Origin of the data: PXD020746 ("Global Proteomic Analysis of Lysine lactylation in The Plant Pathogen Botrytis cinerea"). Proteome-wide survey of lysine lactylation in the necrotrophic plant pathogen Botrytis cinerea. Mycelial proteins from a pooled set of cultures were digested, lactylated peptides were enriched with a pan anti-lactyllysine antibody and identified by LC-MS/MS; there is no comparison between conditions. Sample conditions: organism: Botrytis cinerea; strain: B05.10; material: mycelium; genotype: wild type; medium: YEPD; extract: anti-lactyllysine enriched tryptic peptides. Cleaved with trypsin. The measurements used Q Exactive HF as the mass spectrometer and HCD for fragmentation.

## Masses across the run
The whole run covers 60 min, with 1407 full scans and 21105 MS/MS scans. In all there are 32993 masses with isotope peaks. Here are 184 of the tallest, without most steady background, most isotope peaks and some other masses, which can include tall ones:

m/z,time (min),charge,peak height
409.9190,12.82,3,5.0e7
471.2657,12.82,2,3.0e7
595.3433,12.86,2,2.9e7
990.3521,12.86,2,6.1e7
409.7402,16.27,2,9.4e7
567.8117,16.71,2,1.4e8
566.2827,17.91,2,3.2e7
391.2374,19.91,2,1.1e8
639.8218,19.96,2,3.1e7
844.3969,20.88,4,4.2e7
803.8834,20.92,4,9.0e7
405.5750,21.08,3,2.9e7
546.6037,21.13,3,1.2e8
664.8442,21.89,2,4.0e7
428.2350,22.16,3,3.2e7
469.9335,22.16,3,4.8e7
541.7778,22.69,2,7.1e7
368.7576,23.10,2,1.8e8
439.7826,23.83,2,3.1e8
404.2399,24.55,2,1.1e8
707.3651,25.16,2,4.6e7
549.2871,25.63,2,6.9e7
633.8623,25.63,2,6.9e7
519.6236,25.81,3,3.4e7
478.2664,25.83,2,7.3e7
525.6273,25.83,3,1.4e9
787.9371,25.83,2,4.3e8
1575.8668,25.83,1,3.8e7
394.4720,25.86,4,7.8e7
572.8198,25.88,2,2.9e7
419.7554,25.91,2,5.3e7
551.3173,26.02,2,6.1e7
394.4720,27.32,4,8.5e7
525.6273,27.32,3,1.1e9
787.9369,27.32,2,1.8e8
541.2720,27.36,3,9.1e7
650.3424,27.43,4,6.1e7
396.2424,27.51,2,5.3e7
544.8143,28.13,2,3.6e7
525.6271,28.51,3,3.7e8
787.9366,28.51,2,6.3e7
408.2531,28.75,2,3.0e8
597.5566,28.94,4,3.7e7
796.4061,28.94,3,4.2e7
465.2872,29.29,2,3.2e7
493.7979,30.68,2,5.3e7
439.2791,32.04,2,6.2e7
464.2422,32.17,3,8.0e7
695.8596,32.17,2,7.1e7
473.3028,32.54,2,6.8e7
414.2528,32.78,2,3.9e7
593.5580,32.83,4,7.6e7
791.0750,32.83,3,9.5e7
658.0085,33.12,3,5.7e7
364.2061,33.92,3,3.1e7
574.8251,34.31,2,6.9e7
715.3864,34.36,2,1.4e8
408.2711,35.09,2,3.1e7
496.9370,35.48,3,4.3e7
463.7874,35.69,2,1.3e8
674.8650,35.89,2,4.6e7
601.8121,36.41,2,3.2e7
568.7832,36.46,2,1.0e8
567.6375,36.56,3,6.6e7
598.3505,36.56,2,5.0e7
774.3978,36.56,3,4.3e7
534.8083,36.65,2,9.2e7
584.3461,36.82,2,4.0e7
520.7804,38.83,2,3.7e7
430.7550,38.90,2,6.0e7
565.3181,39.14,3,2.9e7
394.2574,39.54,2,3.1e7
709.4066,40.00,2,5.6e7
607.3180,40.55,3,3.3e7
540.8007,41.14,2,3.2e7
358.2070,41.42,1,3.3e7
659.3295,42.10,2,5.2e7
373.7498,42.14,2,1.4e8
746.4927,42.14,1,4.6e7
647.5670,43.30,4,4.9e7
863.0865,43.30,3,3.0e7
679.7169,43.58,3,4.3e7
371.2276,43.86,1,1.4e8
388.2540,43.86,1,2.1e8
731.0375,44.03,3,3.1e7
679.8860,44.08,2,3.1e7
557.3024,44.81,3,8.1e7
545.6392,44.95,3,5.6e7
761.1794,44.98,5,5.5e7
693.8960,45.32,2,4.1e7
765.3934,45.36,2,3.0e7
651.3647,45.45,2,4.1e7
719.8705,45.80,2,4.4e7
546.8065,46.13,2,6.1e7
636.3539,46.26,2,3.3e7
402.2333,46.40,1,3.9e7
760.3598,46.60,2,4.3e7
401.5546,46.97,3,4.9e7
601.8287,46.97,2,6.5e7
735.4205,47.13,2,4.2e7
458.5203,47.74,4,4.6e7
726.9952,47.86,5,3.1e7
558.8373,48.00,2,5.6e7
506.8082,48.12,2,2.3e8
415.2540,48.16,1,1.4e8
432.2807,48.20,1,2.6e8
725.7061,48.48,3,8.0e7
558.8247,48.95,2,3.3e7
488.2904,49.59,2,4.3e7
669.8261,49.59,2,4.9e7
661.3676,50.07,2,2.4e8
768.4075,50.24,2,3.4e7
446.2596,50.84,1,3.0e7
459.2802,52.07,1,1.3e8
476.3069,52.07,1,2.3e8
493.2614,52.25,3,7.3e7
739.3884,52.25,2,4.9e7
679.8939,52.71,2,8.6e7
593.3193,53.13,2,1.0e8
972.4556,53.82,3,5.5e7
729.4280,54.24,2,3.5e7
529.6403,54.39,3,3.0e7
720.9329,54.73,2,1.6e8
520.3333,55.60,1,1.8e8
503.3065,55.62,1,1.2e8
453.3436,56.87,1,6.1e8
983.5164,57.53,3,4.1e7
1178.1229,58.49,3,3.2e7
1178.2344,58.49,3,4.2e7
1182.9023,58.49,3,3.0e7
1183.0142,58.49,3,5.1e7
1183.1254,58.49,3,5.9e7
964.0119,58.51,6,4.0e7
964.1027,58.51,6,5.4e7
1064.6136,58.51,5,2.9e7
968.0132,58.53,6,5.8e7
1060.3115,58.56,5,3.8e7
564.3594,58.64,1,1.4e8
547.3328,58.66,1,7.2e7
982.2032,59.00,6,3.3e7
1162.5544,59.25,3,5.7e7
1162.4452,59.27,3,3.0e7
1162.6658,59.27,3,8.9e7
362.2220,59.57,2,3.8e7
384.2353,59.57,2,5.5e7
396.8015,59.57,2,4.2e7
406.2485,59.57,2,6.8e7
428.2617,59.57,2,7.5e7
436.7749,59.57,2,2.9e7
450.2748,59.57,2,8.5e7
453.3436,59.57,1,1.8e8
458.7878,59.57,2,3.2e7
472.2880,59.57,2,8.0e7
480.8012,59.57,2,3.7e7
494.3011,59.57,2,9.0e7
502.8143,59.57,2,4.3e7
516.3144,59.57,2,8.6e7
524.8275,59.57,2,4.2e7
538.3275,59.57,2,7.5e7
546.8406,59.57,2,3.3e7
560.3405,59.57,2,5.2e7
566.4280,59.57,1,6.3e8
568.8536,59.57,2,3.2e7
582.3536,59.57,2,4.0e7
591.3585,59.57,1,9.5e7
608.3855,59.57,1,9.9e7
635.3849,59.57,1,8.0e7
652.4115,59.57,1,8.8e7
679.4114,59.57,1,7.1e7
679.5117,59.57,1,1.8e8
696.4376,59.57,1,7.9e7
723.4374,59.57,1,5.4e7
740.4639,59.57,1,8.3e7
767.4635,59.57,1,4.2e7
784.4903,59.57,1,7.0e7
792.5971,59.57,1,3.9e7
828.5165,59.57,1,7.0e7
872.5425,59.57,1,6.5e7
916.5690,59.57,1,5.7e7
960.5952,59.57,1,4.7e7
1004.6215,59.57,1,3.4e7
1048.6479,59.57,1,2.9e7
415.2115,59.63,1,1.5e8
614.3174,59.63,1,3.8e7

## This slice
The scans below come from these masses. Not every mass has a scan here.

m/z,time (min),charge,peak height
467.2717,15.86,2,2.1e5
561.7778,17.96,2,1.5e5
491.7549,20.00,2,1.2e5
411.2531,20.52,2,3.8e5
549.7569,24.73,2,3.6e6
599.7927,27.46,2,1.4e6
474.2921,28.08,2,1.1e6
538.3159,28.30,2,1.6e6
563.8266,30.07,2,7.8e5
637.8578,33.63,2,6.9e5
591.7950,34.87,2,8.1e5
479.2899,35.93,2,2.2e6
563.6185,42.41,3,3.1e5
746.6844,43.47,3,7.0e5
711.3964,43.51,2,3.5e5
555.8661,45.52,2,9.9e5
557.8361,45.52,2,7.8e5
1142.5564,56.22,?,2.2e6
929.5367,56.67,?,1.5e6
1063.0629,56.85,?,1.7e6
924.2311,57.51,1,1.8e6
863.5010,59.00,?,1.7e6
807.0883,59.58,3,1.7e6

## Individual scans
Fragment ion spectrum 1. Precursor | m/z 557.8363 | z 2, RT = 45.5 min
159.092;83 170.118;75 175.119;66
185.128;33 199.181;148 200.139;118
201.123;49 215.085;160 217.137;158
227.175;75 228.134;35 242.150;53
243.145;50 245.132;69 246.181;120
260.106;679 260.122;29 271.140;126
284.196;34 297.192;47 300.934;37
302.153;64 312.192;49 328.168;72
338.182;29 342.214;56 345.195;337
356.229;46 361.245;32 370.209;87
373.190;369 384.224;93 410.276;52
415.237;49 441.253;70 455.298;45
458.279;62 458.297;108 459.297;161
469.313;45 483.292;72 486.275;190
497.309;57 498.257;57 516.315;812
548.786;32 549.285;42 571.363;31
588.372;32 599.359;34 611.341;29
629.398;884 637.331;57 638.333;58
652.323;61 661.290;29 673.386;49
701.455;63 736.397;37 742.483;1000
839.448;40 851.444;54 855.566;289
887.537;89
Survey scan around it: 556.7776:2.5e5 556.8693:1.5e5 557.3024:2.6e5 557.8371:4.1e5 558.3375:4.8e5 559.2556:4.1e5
Likeliest peptide: AGMIILGGGVVK (almost certain, 99%)
Ions assigned:
| m/z | ion |
|---|---|
| 246.181 | y2+ |
| 459.297 | y5+ |
| 516.315 | y6+ |
| 629.398 | y7+ |
| 742.483 | y8+ |
| 855.566 | y9+ |
| 260.106 | b3+ |
| 373.190 | b4+ |
| 486.275 | b5+ |
| 599.359 | b6+ |
| 345.195 | a4+ |
| 458.279 | a5+ |
| 571.363 | a6+ |
| 199.181 | internal II-CO |
| 217.137 | internal MI-CO |
| 227.175 | internal II |
| 228.134 | internal LGG |
| 245.132 | internal MI |
| 271.140 | internal GGGV |
| 284.196 | internal ILG |
| 302.153 | internal GMI |
| 415.237 | internal GMII |

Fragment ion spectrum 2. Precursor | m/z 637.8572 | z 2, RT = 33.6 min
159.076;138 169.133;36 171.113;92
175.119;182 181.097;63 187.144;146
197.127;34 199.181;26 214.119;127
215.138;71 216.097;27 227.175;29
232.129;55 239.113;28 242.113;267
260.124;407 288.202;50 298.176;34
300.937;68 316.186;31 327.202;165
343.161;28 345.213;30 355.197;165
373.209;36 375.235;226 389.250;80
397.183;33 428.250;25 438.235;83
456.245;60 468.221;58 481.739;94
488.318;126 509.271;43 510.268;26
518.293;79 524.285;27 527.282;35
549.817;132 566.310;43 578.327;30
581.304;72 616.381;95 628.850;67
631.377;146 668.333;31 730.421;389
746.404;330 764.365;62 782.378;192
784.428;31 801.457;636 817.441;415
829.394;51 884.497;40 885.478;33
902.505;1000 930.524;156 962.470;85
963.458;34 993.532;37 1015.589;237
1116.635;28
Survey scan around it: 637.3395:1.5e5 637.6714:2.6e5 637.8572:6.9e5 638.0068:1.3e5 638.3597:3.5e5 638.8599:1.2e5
Likeliest peptide: TGTLTANQLSIR (almost certain, 99%)
Ions assigned:
| m/z | ion |
|---|---|
| 175.119 | y1+ |
| 288.202 | y2+ |
| 375.235 | y3+ |
| 488.318 | y4+ |
| 616.381 | y5+ |
| 730.421 | y6+ |
| 801.457 | y7+ |
| 902.505 | y8+ |
| 1015.589 | y9+ |
| 1116.635 | y10+ |
| 159.076 | b2+ |
| 260.124 | b3+ |
| 373.209 | b4+ |
| 784.428 | y7-NH3+ |
| 884.497 | y8-H2O+ |
| 885.478 | y8-NH3+ |
| 549.817 | y10-H2O++ |
| 578.327 | y11-H2O++ |
| 242.113 | b3-H2O+ |
| 355.197 | b4-H2O+ |
| 456.245 | b5-H2O+ |
| 527.282 | b6-H2O+ |
| 232.129 | a3+ |
| 345.213 | a4+ |
| 628.850 | precursor-H2O++ |
| 187.144 | internal TL-CO |
| 197.127 | internal TL-H2O |
| 215.138 | internal TL |
| 298.176 | internal TLT-H2O |
| 316.186 | internal TLT |

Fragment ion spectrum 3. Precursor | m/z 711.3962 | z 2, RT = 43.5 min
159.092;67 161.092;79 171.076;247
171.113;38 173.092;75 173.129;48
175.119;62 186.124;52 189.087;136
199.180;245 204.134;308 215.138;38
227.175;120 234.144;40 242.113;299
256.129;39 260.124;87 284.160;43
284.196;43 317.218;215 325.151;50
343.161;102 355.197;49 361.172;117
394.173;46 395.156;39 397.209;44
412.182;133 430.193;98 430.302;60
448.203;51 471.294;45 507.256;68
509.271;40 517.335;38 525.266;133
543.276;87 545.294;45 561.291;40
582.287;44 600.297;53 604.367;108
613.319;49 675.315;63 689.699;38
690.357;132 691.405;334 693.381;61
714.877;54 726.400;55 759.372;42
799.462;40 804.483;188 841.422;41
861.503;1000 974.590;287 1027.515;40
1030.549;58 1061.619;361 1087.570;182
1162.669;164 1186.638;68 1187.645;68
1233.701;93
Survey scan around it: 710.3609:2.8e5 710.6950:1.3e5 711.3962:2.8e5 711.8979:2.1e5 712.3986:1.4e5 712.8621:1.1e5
Likeliest peptide: STATSLGLSSSIIGK (almost certain, 99%)
Ions assigned:
| m/z | ion |
|---|---|
| 204.134 | y2+ |
| 317.218 | y3+ |
| 430.302 | y4+ |
| 517.335 | y5+ |
| 604.367 | y6+ |
| 691.405 | y7+ |
| 804.483 | y8+ |
| 861.503 | y9+ |
| 974.590 | y10+ |
| 1061.619 | y11+ |
| 1162.669 | y12+ |
| 1233.701 | y13+ |
| 189.087 | b2+ |
| 260.124 | b3+ |
| 361.172 | b4+ |
| 448.203 | b5+ |
| 561.291 | b6+ |
| 186.124 | y2-H2O+ |
| 171.076 | b2-H2O+ |
| 242.113 | b3-H2O+ |
| 343.161 | b4-H2O+ |
| 430.193 | b5-H2O+ |
| 543.276 | b6-H2O+ |
| 600.297 | b7-H2O+ |
| 1087.570 | b12-H2O+ |
| 161.092 | a2+ |
| 171.113 | internal LG |
| 173.092 | internal TA |
| 199.180 | internal II-CO |
| 227.175 | internal II |
| 284.196 | internal LGL |

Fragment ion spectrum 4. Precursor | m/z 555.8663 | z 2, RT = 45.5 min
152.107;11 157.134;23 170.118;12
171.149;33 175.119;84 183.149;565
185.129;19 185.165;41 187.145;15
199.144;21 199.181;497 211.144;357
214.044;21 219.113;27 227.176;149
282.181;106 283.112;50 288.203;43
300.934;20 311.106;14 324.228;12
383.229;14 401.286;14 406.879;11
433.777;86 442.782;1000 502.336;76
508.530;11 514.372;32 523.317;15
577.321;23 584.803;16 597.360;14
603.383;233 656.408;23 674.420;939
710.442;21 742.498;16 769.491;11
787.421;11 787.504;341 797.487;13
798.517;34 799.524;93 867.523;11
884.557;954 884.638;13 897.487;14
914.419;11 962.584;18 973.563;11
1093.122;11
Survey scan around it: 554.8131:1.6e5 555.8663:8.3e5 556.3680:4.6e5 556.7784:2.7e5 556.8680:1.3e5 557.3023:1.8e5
Likeliest peptide: IIPLATK[hydroxyisobutyryl]IR (highly likely, 90%)
Ions assigned:
| m/z | ion |
|---|---|
| 175.119 | y1+ |
| 288.203 | y2+ |
| 502.336 | y3+ |
| 603.383 | y4+ |
| 674.420 | y5+ |
| 787.504 | y6+ |
| 884.557 | y7+ |
| 442.782 | y7++ |
| 227.176 | b2+ |
| 324.228 | b3+ |
| 656.408 | y5-H2O+ |
| 769.491 | y6-H2O+ |
| 867.523 | y7-NH3+ |
| 433.777 | y7-H2O++ |
| 199.181 | a2+ |
| 157.134 | internal LA-CO |
| 183.149 | internal IP-CO |
| 185.129 | internal LA |
| 211.144 | internal IP |
| 282.181 | internal PLA |
| 383.229 | internal PLAT |
| 597.360 | internal PLATK[hydroxyisobutyryl] |
| 710.442 | internal PLATK[hydroxyisobutyryl]I |

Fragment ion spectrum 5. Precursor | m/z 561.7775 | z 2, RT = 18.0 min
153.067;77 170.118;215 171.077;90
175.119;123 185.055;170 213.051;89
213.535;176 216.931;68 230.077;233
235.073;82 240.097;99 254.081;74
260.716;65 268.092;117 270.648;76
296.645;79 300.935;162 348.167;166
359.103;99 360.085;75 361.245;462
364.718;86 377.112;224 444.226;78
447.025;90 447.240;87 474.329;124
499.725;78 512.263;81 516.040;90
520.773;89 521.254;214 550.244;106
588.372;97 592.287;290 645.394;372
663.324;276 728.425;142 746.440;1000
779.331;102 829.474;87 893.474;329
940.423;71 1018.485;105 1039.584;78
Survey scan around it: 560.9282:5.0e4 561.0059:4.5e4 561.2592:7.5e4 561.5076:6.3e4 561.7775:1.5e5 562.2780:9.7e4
Likeliest peptide: NDM[Oxidation]TGNIK[hydroxyisobutyryl]K (more likely than not, 65%) / NDM[Oxidation]TGNIKK[hydroxyisobutyryl] (less likely, 25%)
The site of the modification is ambiguous.
Ions assigned for the leading candidate:
| m/z | ion |
|---|---|
| 361.245 | y2+ |
| 474.329 | y3+ |
| 588.372 | y4+ |
| 645.394 | y5+ |
| 746.440 | y6+ |
| 893.474 | y7+ |
| 447.240 | y7++ |
| 230.077 | b2+ |
| 377.112 | b3+ |
| 728.425 | y6-H2O+ |
| 364.718 | y6-H2O++ |
| 829.474 | y7-CH4SO+ |
| 213.051 | b2-NH3+ |
| 359.103 | b3-H2O+ |
| 360.085 | b3-NH3+ |

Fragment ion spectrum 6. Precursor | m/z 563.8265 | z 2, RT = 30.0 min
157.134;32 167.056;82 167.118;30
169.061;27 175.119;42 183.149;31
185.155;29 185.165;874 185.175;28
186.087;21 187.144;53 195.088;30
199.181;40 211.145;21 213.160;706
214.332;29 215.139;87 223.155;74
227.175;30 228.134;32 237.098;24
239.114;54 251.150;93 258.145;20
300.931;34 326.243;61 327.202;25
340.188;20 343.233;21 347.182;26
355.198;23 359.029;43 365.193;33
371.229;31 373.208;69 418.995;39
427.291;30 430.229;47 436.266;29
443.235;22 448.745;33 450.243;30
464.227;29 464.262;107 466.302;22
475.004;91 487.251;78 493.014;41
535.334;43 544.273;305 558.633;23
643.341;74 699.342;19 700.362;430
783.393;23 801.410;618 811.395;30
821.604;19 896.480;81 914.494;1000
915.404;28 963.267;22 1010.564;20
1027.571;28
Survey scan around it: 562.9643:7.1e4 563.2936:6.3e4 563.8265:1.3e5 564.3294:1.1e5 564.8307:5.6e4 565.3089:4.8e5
Likeliest peptide: VILTGVGGGPEK (almost certain, 99%)
Ions assigned:
| m/z | ion |
|---|---|
| 373.208 | y3+ |
| 430.229 | y4+ |
| 487.251 | y5+ |
| 544.273 | y6+ |
| 643.341 | y7+ |
| 700.362 | y8+ |
| 801.410 | y9+ |
| 914.494 | y10+ |
| 1027.571 | y11+ |
| 213.160 | b2+ |
| 326.243 | b3+ |
| 427.291 | b4+ |
| 258.145 | y2-H2O+ |
| 355.198 | y3-H2O+ |
| 783.393 | y9-H2O+ |
| 896.480 | y10-H2O+ |
| 448.745 | y10-H2O++ |
| 466.302 | b5-H2O+ |
| 185.165 | a2+ |
| 187.144 | internal LT-CO |
| 199.181 | internal IL-CO |
| 215.139 | internal LT |
| 227.175 | internal IL |
| 371.229 | internal LTGV |

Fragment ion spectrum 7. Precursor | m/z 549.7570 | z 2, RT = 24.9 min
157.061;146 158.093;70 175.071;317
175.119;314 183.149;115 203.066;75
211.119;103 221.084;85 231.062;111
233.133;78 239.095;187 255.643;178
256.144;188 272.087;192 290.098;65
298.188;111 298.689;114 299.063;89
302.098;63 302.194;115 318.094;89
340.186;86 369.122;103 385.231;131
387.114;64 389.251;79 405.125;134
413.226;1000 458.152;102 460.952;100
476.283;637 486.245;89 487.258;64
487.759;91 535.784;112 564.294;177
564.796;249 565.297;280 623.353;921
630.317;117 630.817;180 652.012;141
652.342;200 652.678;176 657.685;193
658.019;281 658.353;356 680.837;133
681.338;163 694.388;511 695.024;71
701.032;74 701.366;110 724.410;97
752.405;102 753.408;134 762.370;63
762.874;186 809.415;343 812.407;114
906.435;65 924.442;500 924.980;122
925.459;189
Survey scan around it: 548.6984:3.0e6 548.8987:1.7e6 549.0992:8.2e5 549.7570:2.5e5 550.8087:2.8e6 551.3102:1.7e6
Likeliest peptide: SSDDAFSK[hydroxyisobutyryl]R (highly likely, 90%)
Ions assigned:
| m/z | ion |
|---|---|
| 175.119 | y1+ |
| 389.251 | y2+ |
| 476.283 | y3+ |
| 623.353 | y4+ |
| 694.388 | y5+ |
| 809.415 | y6+ |
| 924.442 | y7+ |
| 175.071 | b2+ |
| 290.098 | b3+ |
| 405.125 | b4+ |
| 158.093 | y1-NH3+ |
| 906.435 | y7-H2O+ |
| 157.061 | b2-H2O+ |
| 272.087 | b3-H2O+ |
| 387.114 | b4-H2O+ |
| 458.152 | b5-H2O+ |
| 302.098 | internal DDA |
| 318.094 | internal SDD |

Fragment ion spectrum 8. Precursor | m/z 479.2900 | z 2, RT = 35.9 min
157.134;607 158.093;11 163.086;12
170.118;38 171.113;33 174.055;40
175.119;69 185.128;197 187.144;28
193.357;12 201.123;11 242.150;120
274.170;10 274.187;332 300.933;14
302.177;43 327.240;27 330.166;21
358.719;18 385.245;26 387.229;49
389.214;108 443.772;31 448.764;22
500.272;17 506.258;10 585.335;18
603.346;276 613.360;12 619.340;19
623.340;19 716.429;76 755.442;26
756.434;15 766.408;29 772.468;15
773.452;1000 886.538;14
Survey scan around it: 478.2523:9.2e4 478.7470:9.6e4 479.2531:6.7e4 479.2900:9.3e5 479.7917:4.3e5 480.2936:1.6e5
Likeliest peptide: ALGLK[hydroxyisobutyryl]DVR (highly likely, 90%)
Ions assigned:
| m/z | ion |
|---|---|
| 175.119 | y1+ |
| 274.187 | y2+ |
| 389.214 | y3+ |
| 603.346 | y4+ |
| 302.177 | y4++ |
| 716.429 | y5+ |
| 358.719 | y5++ |
| 773.452 | y6+ |
| 387.229 | y6++ |
| 886.538 | y7+ |
| 443.772 | y7++ |
| 185.128 | b2+ |
| 242.150 | b3+ |
| 158.093 | y1-NH3+ |
| 585.335 | y4-H2O+ |
| 755.442 | y6-H2O+ |
| 157.134 | a2+ |
| 171.113 | internal LG |
| 330.166 | internal K[hydroxyisobutyryl]D |
| 385.245 | internal GLK[hydroxyisobutyryl] |
| 500.272 | internal GLK[hydroxyisobutyryl]D |

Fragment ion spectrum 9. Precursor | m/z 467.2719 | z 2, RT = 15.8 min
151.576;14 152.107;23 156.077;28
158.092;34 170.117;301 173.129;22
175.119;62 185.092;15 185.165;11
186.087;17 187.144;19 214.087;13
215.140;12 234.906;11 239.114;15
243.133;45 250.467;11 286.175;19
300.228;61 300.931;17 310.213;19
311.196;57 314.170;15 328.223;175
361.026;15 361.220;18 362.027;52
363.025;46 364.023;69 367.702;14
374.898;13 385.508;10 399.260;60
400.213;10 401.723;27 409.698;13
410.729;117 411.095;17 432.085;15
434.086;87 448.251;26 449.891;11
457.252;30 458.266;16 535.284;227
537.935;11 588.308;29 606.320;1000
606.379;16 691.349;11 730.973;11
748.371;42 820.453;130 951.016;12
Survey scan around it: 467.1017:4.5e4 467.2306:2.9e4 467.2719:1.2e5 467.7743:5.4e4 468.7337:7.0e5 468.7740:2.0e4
Likeliest peptide: LK[hydroxyisobutyryl]ASSSVR (highly likely, 90%)
Ions assigned:
| m/z | ion |
|---|---|
| 175.119 | y1+ |
| 361.220 | y3+ |
| 448.251 | y4+ |
| 535.284 | y5+ |
| 606.320 | y6+ |
| 820.453 | y7+ |
| 410.729 | y7++ |
| 328.223 | b2+ |
| 399.260 | b3+ |
| 158.092 | y1-NH3+ |
| 588.308 | y6-H2O+ |
| 401.723 | y7-H2O++ |
| 310.213 | b2-H2O+ |
| 311.196 | b2-NH3+ |
| 300.228 | a2+ |
| 458.266 | precursor-H2O++ |
| 286.175 | internal K[hydroxyisobutyryl]A |

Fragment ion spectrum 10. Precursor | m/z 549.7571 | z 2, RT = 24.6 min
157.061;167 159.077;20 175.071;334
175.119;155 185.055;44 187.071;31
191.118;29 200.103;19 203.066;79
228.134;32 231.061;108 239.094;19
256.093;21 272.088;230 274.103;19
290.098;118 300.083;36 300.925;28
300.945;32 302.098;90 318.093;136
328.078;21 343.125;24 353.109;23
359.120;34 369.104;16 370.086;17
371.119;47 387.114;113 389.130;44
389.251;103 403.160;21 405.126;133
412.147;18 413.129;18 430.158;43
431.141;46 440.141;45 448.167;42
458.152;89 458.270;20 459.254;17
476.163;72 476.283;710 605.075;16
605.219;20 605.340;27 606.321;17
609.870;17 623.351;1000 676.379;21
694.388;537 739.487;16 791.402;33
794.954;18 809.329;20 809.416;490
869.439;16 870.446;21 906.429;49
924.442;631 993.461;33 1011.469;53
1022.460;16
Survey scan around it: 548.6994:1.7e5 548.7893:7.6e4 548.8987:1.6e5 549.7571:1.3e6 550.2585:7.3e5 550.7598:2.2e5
The same precursor as scan 7 and at about the same time. Recurring here: scan 7's b4+, y1+, y2+, y3+, y4+, y5+, y6+ and y7+.
Likeliest peptide: SSDDAFSK[hydroxyisobutyryl]R (highly likely, 90%)
Ions assigned:
| m/z | ion |
|---|---|
| 175.119 | y1+ |
| 389.251 | y2+ |
| 476.283 | y3+ |
| 623.351 | y4+ |
| 694.388 | y5+ |
| 809.416 | y6+ |
| 924.442 | y7+ |
| 1011.469 | y8+ |
| 175.071 | b2+ |
| 290.098 | b3+ |
| 405.126 | b4+ |
| 476.163 | b5+ |
| 458.270 | y3-H2O+ |
| 459.254 | y3-NH3+ |
| 605.340 | y4-H2O+ |
| 606.321 | y4-NH3+ |
| 676.379 | y5-H2O+ |
| 791.402 | y6-H2O+ |
| 906.429 | y7-H2O+ |
| 993.461 | y8-H2O+ |
| 157.061 | b2-H2O+ |
| 272.088 | b3-H2O+ |
| 387.114 | b4-H2O+ |
| 458.152 | b5-H2O+ |
| 605.219 | b6-H2O+ |
| 448.167 | a5+ |
| 159.077 | internal DA-CO |
| 185.055 | internal SD-H2O |
| 187.071 | internal DA |
| 203.066 | internal SD |
| 231.061 | internal DD |
| 300.083 | internal SDD-H2O |
| 302.098 | internal DDA |
| 318.093 | internal SDD |
| 389.130 | internal SDDA |

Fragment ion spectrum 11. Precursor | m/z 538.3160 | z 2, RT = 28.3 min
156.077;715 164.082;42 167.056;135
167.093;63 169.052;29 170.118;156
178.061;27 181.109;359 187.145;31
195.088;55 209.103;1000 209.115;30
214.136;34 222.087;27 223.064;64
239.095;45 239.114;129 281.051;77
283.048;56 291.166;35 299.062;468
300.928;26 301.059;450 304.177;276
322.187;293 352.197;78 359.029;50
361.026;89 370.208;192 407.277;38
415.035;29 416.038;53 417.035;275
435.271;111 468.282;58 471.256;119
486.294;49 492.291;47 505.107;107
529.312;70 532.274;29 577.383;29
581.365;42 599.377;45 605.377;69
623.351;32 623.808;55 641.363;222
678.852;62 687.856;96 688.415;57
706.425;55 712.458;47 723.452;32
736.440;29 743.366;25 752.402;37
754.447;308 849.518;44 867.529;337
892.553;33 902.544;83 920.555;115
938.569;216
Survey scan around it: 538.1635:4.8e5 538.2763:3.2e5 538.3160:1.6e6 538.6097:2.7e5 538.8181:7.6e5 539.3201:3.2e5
Likeliest peptide: HAIIGLTK[hydroxyisobutyryl]H (highly likely, 90%)
Ions assigned:
| m/z | ion |
|---|---|
| 156.077 | y1+ |
| 370.208 | y2+ |
| 471.256 | y3+ |
| 641.363 | y5+ |
| 754.447 | y6+ |
| 867.529 | y7+ |
| 938.569 | y8+ |
| 209.103 | b2+ |
| 322.187 | b3+ |
| 435.271 | b4+ |
| 492.291 | b5+ |
| 605.377 | b6+ |
| 706.425 | b7+ |
| 920.555 | b8+ |
| 352.197 | y2-H2O+ |
| 623.351 | y5-H2O+ |
| 736.440 | y6-H2O+ |
| 849.518 | y7-H2O+ |
| 304.177 | b3-H2O+ |
| 688.415 | b7-H2O+ |
| 902.544 | b8-H2O+ |
| 181.109 | a2+ |
| 407.277 | a4+ |
| 577.383 | a6+ |
| 529.312 | precursor-H2O++ |
| 486.294 | internal GLTK[hydroxyisobutyryl] |

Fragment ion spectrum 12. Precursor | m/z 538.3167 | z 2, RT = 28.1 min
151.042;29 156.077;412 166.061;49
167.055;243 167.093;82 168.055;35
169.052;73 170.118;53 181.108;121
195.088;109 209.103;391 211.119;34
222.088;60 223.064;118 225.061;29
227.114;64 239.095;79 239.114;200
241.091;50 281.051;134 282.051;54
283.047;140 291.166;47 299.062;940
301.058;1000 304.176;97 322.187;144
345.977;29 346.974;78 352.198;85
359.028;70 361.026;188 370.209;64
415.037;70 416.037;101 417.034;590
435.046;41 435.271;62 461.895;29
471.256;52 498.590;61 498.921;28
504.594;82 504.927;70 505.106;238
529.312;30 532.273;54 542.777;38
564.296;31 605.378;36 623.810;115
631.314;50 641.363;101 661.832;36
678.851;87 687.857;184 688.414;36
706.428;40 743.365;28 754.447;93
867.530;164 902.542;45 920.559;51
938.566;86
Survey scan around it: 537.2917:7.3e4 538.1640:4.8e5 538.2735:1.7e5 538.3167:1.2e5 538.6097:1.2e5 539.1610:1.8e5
Same precursor as scan 11 and at about the same time. Recurring here: that scan's b8+, y1+, y2+, y3+, y5+, y6+, y7+ and y8+.
Likeliest peptide: HAIIGLTK[hydroxyisobutyryl]H (highly likely, 90%)
Ions assigned:
| m/z | ion |
|---|---|
| 156.077 | y1+ |
| 370.209 | y2+ |
| 471.256 | y3+ |
| 641.363 | y5+ |
| 754.447 | y6+ |
| 867.530 | y7+ |
| 938.566 | y8+ |
| 209.103 | b2+ |
| 322.187 | b3+ |
| 435.271 | b4+ |
| 605.378 | b6+ |
| 706.428 | b7+ |
| 920.559 | b8+ |
| 352.198 | y2-H2O+ |
| 304.176 | b3-H2O+ |
| 688.414 | b7-H2O+ |
| 902.542 | b8-H2O+ |
| 181.108 | a2+ |
| 529.312 | precursor-H2O++ |

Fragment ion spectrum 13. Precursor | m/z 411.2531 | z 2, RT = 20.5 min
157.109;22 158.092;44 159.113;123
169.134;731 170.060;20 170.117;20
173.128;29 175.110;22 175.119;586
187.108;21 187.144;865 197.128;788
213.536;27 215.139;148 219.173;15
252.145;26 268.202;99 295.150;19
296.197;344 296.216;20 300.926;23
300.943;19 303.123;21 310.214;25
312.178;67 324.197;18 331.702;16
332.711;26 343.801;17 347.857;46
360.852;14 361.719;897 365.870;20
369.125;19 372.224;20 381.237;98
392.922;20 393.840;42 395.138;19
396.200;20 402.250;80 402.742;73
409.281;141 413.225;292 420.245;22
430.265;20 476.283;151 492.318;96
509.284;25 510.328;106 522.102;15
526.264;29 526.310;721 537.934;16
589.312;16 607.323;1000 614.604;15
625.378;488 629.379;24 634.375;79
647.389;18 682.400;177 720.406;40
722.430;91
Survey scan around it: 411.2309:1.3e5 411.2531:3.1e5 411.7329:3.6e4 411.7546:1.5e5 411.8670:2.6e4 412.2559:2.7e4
Likeliest peptide: VPVLTHR (more likely than not, 70%) / anything else (less likely, 30%)
Ions assigned:
| m/z | ion |
|---|---|
| 175.119 | y1+ |
| 312.178 | y2+ |
| 413.225 | y3+ |
| 526.310 | y4+ |
| 625.378 | y5+ |
| 722.430 | y6+ |
| 361.719 | y6++ |
| 197.128 | b2+ |
| 296.197 | b3+ |
| 409.281 | b4+ |
| 510.328 | b5+ |
| 647.389 | b6+ |
| 324.197 | b6++ |
| 157.109 | y1-H2O+ |
| 158.092 | y1-NH3+ |
| 295.150 | y2-NH3+ |
| 396.200 | y3-NH3+ |
| 509.284 | y4-NH3+ |
| 492.318 | b5-H2O+ |
| 629.379 | b6-H2O+ |
| 169.134 | a2+ |
| 268.202 | a3+ |
| 402.250 | precursor-H2O++ |
| 402.742 | precursor-NH3++ |
| 187.144 | internal LT-CO |
| 215.139 | internal LT |
| 310.214 | internal PVL |

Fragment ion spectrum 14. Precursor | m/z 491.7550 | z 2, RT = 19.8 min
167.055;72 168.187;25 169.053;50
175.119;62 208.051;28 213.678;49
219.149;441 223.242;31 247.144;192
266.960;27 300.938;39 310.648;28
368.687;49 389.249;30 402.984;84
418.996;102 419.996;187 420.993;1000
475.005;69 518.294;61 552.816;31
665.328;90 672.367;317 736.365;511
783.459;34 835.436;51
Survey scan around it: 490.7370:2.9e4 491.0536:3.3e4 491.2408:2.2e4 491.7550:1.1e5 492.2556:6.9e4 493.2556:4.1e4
Likeliest peptide: FVAM[Oxidation]EK[hydroxyisobutyryl]R (highly likely, 90%)
Ions assigned:
| m/z | ion |
|---|---|
| 175.119 | y1+ |
| 389.249 | y2+ |
| 518.294 | y3+ |
| 665.328 | y4+ |
| 736.365 | y5+ |
| 368.687 | y5++ |
| 835.436 | y6+ |
| 247.144 | b2+ |
| 672.367 | y5-CH4SO+ |
| 219.149 | a2+ |

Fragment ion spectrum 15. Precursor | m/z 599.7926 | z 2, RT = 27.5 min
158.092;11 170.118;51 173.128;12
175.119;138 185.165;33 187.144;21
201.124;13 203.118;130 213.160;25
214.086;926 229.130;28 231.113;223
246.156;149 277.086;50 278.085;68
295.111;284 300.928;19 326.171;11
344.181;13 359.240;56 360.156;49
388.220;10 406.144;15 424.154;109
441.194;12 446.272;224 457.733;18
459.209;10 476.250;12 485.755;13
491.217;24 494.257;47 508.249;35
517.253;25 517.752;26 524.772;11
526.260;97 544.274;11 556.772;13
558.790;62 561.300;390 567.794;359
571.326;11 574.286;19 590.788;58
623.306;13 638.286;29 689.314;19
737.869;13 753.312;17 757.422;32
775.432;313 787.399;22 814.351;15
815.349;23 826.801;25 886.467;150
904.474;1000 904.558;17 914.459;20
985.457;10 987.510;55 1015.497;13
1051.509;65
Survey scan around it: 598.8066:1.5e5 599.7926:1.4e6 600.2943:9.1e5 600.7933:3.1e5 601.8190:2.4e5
Likeliest peptide: FM[Oxidation]EK[hydroxyisobutyryl]DSIAR (highly likely, 90%)
Ions assigned:
| m/z | ion |
|---|---|
| 175.119 | y1+ |
| 246.156 | y2+ |
| 359.240 | y3+ |
| 446.272 | y4+ |
| 561.300 | y5+ |
| 775.432 | y6+ |
| 388.220 | y6++ |
| 904.474 | y7+ |
| 1051.509 | y8+ |
| 526.260 | y8++ |
| 295.111 | b2+ |
| 424.154 | b3+ |
| 638.286 | b4+ |
| 753.312 | b5+ |
| 158.092 | y1-NH3+ |
| 229.130 | y2-NH3+ |
| 544.274 | y5-NH3+ |
| 757.422 | y6-H2O+ |
| 886.467 | y7-H2O+ |
| 987.510 | y8-CH4SO+ |
| 494.257 | y8-CH4SO++ |
| 517.253 | y8-H2O++ |
| 231.113 | b2-CH4SO+ |
| 360.156 | b3-CH4SO+ |
| 406.144 | b3-H2O+ |
| 574.286 | b4-CH4SO+ |
| 689.314 | b5-CH4SO+ |
| 567.794 | precursor-CH4SO++ |
| 590.788 | precursor-H2O++ |
| 173.128 | internal SI-CO |
| 201.124 | internal SI |
| 277.086 | internal M[Oxidation]E |
| 326.171 | internal EK[hydroxyisobutyryl]-H2O |
| 344.181 | internal EK[hydroxyisobutyryl] |
| 459.209 | internal EK[hydroxyisobutyryl]D |
| 491.217 | internal M[Oxidation]EK[hydroxyisobutyryl] |
| 517.752 | y8-H2O++ isotope |

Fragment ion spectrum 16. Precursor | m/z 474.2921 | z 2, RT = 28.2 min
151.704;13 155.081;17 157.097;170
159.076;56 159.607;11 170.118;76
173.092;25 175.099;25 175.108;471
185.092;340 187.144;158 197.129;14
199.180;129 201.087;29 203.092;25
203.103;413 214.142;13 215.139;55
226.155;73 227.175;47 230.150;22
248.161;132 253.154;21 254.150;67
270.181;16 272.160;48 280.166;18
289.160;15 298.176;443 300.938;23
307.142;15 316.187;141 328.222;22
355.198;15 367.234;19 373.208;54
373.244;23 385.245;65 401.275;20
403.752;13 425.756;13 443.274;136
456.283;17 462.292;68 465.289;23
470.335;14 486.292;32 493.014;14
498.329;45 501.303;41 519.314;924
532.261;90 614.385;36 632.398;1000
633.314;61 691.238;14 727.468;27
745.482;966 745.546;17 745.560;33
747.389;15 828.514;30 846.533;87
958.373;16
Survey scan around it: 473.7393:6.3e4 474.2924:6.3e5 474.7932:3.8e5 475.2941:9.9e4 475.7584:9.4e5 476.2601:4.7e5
Likeliest peptide: TTLLGK[hydroxyisobutyryl]TK (highly likely, 90%)
Ions assigned:
| m/z | ion |
|---|---|
| 248.161 | y2+ |
| 462.292 | y3+ |
| 519.314 | y4+ |
| 632.398 | y5+ |
| 745.482 | y6+ |
| 373.244 | y6++ |
| 846.533 | y7+ |
| 203.103 | b2+ |
| 316.187 | b3+ |
| 486.292 | b5+ |
| 230.150 | y2-H2O+ |
| 501.303 | y4-H2O+ |
| 614.385 | y5-H2O+ |
| 727.468 | y6-H2O+ |
| 828.514 | y7-H2O+ |
| 185.092 | b2-H2O+ |
| 298.176 | b3-H2O+ |
| 175.108 | a2+ |
| 465.289 | precursor-H2O++ |
| 187.144 | internal TL-CO |
| 197.129 | internal TL-H2O |
| 199.180 | internal LL-CO |
| 215.139 | internal TL |
| 227.175 | internal LL |
| 272.160 | internal GK[hydroxyisobutyryl] |
| 328.222 | internal TLL |
| 355.198 | internal GK[hydroxyisobutyryl]T-H2O |
| 373.208 | internal GK[hydroxyisobutyryl]T |
| 385.245 | internal LGK[hydroxyisobutyryl] |
| 498.329 | internal LLGK[hydroxyisobutyryl] |

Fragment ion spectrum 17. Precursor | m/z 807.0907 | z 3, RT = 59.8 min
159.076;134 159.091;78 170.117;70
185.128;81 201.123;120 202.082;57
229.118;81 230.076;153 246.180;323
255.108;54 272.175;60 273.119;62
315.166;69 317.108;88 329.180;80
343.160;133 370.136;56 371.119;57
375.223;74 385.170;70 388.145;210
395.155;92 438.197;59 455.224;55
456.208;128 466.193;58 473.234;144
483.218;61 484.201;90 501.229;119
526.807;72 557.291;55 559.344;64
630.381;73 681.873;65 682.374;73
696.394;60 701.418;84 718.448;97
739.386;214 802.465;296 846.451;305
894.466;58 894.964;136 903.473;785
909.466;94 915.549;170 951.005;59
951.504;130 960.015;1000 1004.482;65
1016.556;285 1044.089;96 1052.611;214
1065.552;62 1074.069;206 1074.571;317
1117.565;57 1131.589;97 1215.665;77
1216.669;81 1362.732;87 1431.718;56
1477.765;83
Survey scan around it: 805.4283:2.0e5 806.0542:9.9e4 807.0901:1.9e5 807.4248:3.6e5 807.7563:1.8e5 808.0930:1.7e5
Likeliest peptide: ASNDLLNK[hydroxyisobutyryl]DFYHLTAAALEVK (highly likely, 90%)
Ions assigned:
| m/z | ion |
|---|---|
| 246.180 | y2+ |
| 375.223 | y3+ |
| 559.344 | y5+ |
| 630.381 | y6+ |
| 701.418 | y7+ |
| 802.465 | y8+ |
| 915.549 | y9+ |
| 1052.611 | y10+ |
| 526.807 | y10++ |
| 1215.665 | y11+ |
| 1362.732 | y12+ |
| 681.873 | y12++ |
| 1477.765 | y13+ |
| 739.386 | y13++ |
| 846.451 | y14++ |
| 903.473 | y15++ |
| 960.015 | y16++ |
| 1016.556 | y17++ |
| 1074.069 | y18++ |
| 159.076 | b2+ |
| 273.119 | b3+ |
| 388.145 | b4+ |
| 501.229 | b5+ |
| 894.466 | y15-H2O++ |
| 894.964 | y15-NH3++ |
| 951.005 | y16-H2O++ |
| 951.504 | y16-NH3++ |
| 1065.552 | y18-NH3++ |
| 255.108 | b3-H2O+ |
| 370.136 | b4-H2O+ |
| 371.119 | b4-NH3+ |
| 483.218 | b5-H2O+ |
| 484.201 | b5-NH3+ |
| 473.234 | a5+ |
| 185.128 | internal AL |
| 201.123 | internal DL-CO |
| 202.082 | internal SN |
| 229.118 | internal DL |
| 230.076 | internal ND |
| 315.166 | internal TAAA |
| 317.108 | internal SND |
| 329.180 | internal NK[hydroxyisobutyryl] |
| 343.160 | internal NDL |
| 557.291 | internal LNK[hydroxyisobutyryl]D |
| 682.374 | y12++ isotope |
| 1074.571 | y18++ isotope |
| 1216.669 | y11+ isotope |

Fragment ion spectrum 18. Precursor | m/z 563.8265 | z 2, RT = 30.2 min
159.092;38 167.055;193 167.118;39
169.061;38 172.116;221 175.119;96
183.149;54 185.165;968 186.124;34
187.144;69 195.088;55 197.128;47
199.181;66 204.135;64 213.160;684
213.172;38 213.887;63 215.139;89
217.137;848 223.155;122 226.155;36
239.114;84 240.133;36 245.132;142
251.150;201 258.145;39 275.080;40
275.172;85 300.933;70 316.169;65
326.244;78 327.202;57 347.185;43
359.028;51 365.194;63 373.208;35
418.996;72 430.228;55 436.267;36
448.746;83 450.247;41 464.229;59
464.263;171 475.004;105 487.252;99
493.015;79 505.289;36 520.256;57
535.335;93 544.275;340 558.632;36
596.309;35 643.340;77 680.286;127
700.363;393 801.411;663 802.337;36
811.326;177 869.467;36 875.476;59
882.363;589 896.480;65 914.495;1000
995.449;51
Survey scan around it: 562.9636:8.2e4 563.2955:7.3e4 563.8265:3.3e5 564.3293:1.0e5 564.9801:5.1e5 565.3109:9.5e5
Same precursor as scan 6 and at about the same time. Recurring here: that scan's y3+, y4+, y5+, y6+, y7+, y8+, y9+ and y10+.
Likeliest peptide: VILTGVGGGPEK (almost certain, 99%)
Ions assigned:
| m/z | ion |
|---|---|
| 373.208 | y3+ |
| 430.228 | y4+ |
| 487.252 | y5+ |
| 544.275 | y6+ |
| 643.340 | y7+ |
| 700.363 | y8+ |
| 801.411 | y9+ |
| 914.495 | y10+ |
| 213.160 | b2+ |
| 326.244 | b3+ |
| 258.145 | y2-H2O+ |
| 896.480 | y10-H2O+ |
| 448.746 | y10-H2O++ |
| 505.289 | y11-H2O++ |
| 185.165 | a2+ |
| 187.144 | internal LT-CO |
| 197.128 | internal LT-H2O |
| 215.139 | internal LT |

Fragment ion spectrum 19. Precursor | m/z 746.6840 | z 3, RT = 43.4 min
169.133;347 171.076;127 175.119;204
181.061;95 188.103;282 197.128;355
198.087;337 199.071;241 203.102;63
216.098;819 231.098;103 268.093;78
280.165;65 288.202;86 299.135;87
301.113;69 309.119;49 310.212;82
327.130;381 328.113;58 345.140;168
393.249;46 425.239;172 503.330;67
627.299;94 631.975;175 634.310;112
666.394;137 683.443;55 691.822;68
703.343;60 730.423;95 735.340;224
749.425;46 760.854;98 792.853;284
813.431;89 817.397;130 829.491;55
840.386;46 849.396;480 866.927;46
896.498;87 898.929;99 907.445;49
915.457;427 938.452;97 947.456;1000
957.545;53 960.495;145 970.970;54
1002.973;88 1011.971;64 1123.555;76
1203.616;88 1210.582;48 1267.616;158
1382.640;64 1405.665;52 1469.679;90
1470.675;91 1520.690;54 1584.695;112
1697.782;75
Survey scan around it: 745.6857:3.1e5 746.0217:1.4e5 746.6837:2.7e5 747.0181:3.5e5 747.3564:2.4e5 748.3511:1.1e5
Likeliest peptide: NTEPVLDSDGSYFM[Oxidation]YSKLR (almost certain, 99%)
Ions assigned:
| m/z | ion |
|---|---|
| 175.119 | y1+ |
| 288.202 | y2+ |
| 503.330 | y4+ |
| 666.394 | y5+ |
| 813.431 | y6+ |
| 960.495 | y7+ |
| 1123.555 | y8+ |
| 1210.582 | y9+ |
| 1267.616 | y10+ |
| 634.310 | y10++ |
| 1382.640 | y11+ |
| 691.822 | y11++ |
| 1469.679 | y12+ |
| 735.340 | y12++ |
| 1584.695 | y13+ |
| 792.853 | y13++ |
| 1697.782 | y14+ |
| 849.396 | y14++ |
| 898.929 | y15++ |
| 947.456 | y16++ |
| 631.975 | y16+++ |
| 1011.971 | y17++ |
| 216.098 | b2+ |
| 345.140 | b3+ |
| 749.425 | y6-CH4SO+ |
| 896.498 | y7-CH4SO+ |
| 1203.616 | y10-CH4SO+ |
| 1405.665 | y12-CH4SO+ |
| 703.343 | y12-CH4SO++ |
| 760.854 | y13-CH4SO++ |
| 817.397 | y14-CH4SO++ |
| 840.386 | y14-H2O++ |
| 866.927 | y15-CH4SO++ |
| 915.457 | y16-CH4SO++ |
| 938.452 | y16-H2O++ |
| 1002.973 | y17-H2O++ |
| 198.087 | b2-H2O+ |
| 199.071 | b2-NH3+ |
| 327.130 | b3-H2O+ |
| 328.113 | b3-NH3+ |
| 188.103 | a2+ |
| 169.133 | internal PV-CO |
| 197.128 | internal PV |
| 203.102 | internal TE-CO |
| 231.098 | internal TE |
| 310.212 | internal PVL |
| 425.239 | internal PVLD |
| 627.299 | internal PVLDSD |
| 1470.675 | y12+ isotope |

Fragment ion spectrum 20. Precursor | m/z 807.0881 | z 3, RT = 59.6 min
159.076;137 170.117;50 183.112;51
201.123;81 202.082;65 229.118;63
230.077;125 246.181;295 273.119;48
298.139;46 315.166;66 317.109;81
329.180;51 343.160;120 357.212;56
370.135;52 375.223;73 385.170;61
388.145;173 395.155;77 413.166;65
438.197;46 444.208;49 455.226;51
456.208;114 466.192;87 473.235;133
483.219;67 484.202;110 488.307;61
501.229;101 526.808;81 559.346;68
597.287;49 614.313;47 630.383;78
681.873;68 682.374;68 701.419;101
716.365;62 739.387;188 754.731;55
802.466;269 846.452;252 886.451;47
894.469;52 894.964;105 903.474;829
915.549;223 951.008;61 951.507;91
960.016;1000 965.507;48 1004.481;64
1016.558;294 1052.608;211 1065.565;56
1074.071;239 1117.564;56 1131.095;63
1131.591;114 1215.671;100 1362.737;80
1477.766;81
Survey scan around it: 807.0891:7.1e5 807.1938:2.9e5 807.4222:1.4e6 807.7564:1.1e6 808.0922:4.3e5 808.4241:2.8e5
The same precursor as scan 17 and at about the same time. The peaks in common include scan 17's y12++, y13+, y13++, y14++, y15++, y16++, y17++ and y18++.
Likeliest peptide: ASNDLLNK[hydroxyisobutyryl]DFYHLTAAALEVK (highly likely, 90%)
Ions assigned:
| m/z | ion |
|---|---|
| 246.181 | y2+ |
| 375.223 | y3+ |
| 488.307 | y4+ |
| 559.346 | y5+ |
| 630.383 | y6+ |
| 701.419 | y7+ |
| 802.466 | y8+ |
| 915.549 | y9+ |
| 1052.608 | y10+ |
| 526.808 | y10++ |
| 1215.671 | y11+ |
| 1362.737 | y12+ |
| 681.873 | y12++ |
| 1477.766 | y13+ |
| 739.387 | y13++ |
| 846.452 | y14++ |
| 903.474 | y15++ |
| 960.016 | y16++ |
| 1016.558 | y17++ |
| 1074.071 | y18++ |
| 1131.095 | y19++ |
| 159.076 | b2+ |
| 273.119 | b3+ |
| 388.145 | b4+ |
| 501.229 | b5+ |
| 614.313 | b6+ |
| 357.212 | y3-H2O+ |
| 894.469 | y15-H2O++ |
| 894.964 | y15-NH3++ |
| 951.008 | y16-H2O++ |
| 951.507 | y16-NH3++ |
| 1065.565 | y18-NH3++ |
| 370.135 | b4-H2O+ |
| 483.219 | b5-H2O+ |
| 484.202 | b5-NH3+ |
| 597.287 | b6-NH3+ |
| 473.235 | a5+ |
| 201.123 | internal DL-CO |
| 202.082 | internal SN |
| 229.118 | internal DL |
| 230.077 | internal ND |
| 315.166 | internal TAAA |
| 317.109 | internal SND |
| 329.180 | internal NK[hydroxyisobutyryl] |
| 343.160 | internal NDL |
| 444.208 | internal NK[hydroxyisobutyryl]D |
| 682.374 | y12++ isotope |
| 1131.591 | y19++ isotope |

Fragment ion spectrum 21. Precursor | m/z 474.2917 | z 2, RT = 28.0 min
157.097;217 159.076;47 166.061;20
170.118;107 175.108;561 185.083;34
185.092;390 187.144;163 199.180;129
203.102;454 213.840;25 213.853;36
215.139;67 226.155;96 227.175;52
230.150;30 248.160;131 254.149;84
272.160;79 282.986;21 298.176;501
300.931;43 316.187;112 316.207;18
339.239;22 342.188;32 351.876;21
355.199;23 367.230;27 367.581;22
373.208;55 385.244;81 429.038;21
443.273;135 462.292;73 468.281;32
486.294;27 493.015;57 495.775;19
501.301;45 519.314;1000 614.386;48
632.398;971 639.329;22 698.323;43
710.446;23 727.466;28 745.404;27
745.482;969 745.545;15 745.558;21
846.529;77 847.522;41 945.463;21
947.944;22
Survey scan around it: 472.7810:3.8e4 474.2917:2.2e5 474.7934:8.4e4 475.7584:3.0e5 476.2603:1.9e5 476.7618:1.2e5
Same precursor as scan 16 and at about the same time. Recurring here: scan 16's b3+, b5+, y2+, y3+, y4+, y5+, y6+ and y7+.
Likeliest peptide: TTLLGK[hydroxyisobutyryl]TK (highly likely, 90%)
Ions assigned:
| m/z | ion |
|---|---|
| 248.160 | y2+ |
| 462.292 | y3+ |
| 519.314 | y4+ |
| 632.398 | y5+ |
| 745.482 | y6+ |
| 846.529 | y7+ |
| 203.102 | b2+ |
| 316.187 | b3+ |
| 486.294 | b5+ |
| 230.150 | y2-H2O+ |
| 501.301 | y4-H2O+ |
| 614.386 | y5-H2O+ |
| 727.466 | y6-H2O+ |
| 185.092 | b2-H2O+ |
| 298.176 | b3-H2O+ |
| 468.281 | b5-H2O+ |
| 175.108 | a2+ |
| 187.144 | internal TL-CO |
| 199.180 | internal LL-CO |
| 215.139 | internal TL |
| 227.175 | internal LL |
| 272.160 | internal GK[hydroxyisobutyryl] |
| 355.199 | internal GK[hydroxyisobutyryl]T-H2O |
| 373.208 | internal GK[hydroxyisobutyryl]T |
| 385.244 | internal LGK[hydroxyisobutyryl] |

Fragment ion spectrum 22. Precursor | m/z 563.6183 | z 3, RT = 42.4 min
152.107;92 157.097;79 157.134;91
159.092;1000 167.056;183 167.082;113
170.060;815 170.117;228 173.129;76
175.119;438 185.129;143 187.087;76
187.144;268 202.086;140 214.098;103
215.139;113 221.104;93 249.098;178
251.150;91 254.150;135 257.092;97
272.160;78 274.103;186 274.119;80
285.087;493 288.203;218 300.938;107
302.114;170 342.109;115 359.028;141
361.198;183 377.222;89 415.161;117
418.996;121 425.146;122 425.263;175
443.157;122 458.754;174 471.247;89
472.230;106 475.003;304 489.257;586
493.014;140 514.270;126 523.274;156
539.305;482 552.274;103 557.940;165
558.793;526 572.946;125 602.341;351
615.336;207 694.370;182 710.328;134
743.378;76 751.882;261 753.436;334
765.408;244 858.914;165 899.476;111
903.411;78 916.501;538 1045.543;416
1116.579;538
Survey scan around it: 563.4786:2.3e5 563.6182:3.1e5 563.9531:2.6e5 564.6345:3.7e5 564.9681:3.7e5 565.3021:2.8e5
Likeliest peptide: WDGTIAEYK[hydroxyisobutyryl]NHLR (highly likely, 90%)
Ions assigned:
| m/z | ion |
|---|---|
| 175.119 | y1+ |
| 288.203 | y2+ |
| 425.263 | y3+ |
| 539.305 | y4+ |
| 753.436 | y5+ |
| 377.222 | y5++ |
| 916.501 | y6+ |
| 458.754 | y6++ |
| 1045.543 | y7+ |
| 523.274 | y7++ |
| 1116.579 | y8+ |
| 558.793 | y8++ |
| 615.336 | y9++ |
| 694.370 | y11++ |
| 751.882 | y12++ |
| 302.114 | b2+ |
| 899.476 | y6-NH3+ |
| 514.270 | y7-H2O++ |
| 743.378 | y12-NH3++ |
| 274.119 | a2+ |
| 557.940 | precursor-NH3+++ |
| 157.134 | internal IA-CO |
| 185.129 | internal IA |
| 187.144 | internal TI-CO |
| 215.139 | internal TI |
| 251.150 | internal HL |
| 254.150 | internal GTI-H2O |
| 272.160 | internal GTI |
| 274.103 | internal DGT |
| 159.092 | immonium W |

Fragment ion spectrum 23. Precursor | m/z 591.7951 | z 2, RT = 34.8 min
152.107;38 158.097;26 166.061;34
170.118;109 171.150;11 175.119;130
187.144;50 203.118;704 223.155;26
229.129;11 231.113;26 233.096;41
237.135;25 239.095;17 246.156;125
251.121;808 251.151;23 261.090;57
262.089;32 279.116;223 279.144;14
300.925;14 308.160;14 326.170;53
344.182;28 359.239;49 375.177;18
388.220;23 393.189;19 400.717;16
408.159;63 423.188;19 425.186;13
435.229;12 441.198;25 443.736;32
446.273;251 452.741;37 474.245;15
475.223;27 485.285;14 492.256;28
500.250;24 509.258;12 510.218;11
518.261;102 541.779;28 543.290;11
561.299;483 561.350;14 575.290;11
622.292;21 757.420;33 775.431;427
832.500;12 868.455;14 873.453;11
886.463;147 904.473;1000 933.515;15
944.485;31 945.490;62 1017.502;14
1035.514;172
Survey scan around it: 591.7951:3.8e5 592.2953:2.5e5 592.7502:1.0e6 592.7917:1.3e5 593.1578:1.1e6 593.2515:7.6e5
Against scan 15, the neutral mass is about 15.99 Da lighter. Shared peaks include scan 15's y1+, y2+, y3+, y4+, y5+, y6+, y6++ and y7+. Shifted by that mass, divided by the ion's charge: that scan's b2+ to 279.116, b3+ to 408.159, b4+ to 622.292, y8+ to 1035.514, y8++ to 518.261.
Likeliest peptide: FMEK[hydroxyisobutyryl]DSIAR (highly likely, 90%)
Ions assigned:
| m/z | ion |
|---|---|
| 175.119 | y1+ |
| 246.156 | y2+ |
| 359.239 | y3+ |
| 446.273 | y4+ |
| 561.299 | y5+ |
| 775.431 | y6+ |
| 388.220 | y6++ |
| 904.473 | y7+ |
| 452.741 | y7++ |
| 1035.514 | y8+ |
| 518.261 | y8++ |
| 279.116 | b2+ |
| 408.159 | b3+ |
| 622.292 | b4+ |
| 229.129 | y2-NH3+ |
| 543.290 | y5-H2O+ |
| 757.420 | y6-H2O+ |
| 886.463 | y7-H2O+ |
| 443.736 | y7-H2O++ |
| 1017.502 | y8-H2O+ |
| 509.258 | y8-H2O++ |
| 251.121 | a2+ |
| 233.096 | internal ME-CO |
| 261.090 | internal ME |
| 326.170 | internal EK[hydroxyisobutyryl]-H2O |
| 344.182 | internal EK[hydroxyisobutyryl] |
| 475.223 | internal MEK[hydroxyisobutyryl] |

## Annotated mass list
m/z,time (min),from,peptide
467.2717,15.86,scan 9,LK[hydroxyisobutyryl]ASSSVR
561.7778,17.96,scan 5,NDM[Oxidation]TGNIK[hydroxyisobutyryl]K (site uncertain)
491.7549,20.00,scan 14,FVAM[Oxidation]EK[hydroxyisobutyryl]R
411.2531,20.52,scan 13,VPVLTHR (uncertain)
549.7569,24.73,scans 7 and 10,SSDDAFSK[hydroxyisobutyryl]R
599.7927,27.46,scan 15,FM[Oxidation]EK[hydroxyisobutyryl]DSIAR
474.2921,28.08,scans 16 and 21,TTLLGK[hydroxyisobutyryl]TK
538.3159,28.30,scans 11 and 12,HAIIGLTK[hydroxyisobutyryl]H
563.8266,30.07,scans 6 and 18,VILTGVGGGPEK
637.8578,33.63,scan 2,TGTLTANQLSIR
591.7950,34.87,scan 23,FMEK[hydroxyisobutyryl]DSIAR
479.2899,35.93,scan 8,ALGLK[hydroxyisobutyryl]DVR
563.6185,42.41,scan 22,WDGTIAEYK[hydroxyisobutyryl]NHLR
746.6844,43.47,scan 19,NTEPVLDSDGSYFM[Oxidation]YSKLR
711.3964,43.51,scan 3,STATSLGLSSSIIGK
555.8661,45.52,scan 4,IIPLATK[hydroxyisobutyryl]IR
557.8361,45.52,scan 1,AGMIILGGGVVK
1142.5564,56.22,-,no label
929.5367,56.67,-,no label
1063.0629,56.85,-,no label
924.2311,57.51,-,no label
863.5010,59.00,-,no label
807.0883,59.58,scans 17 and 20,ASNDLLNK[hydroxyisobutyryl]DFYHLTAAALEVK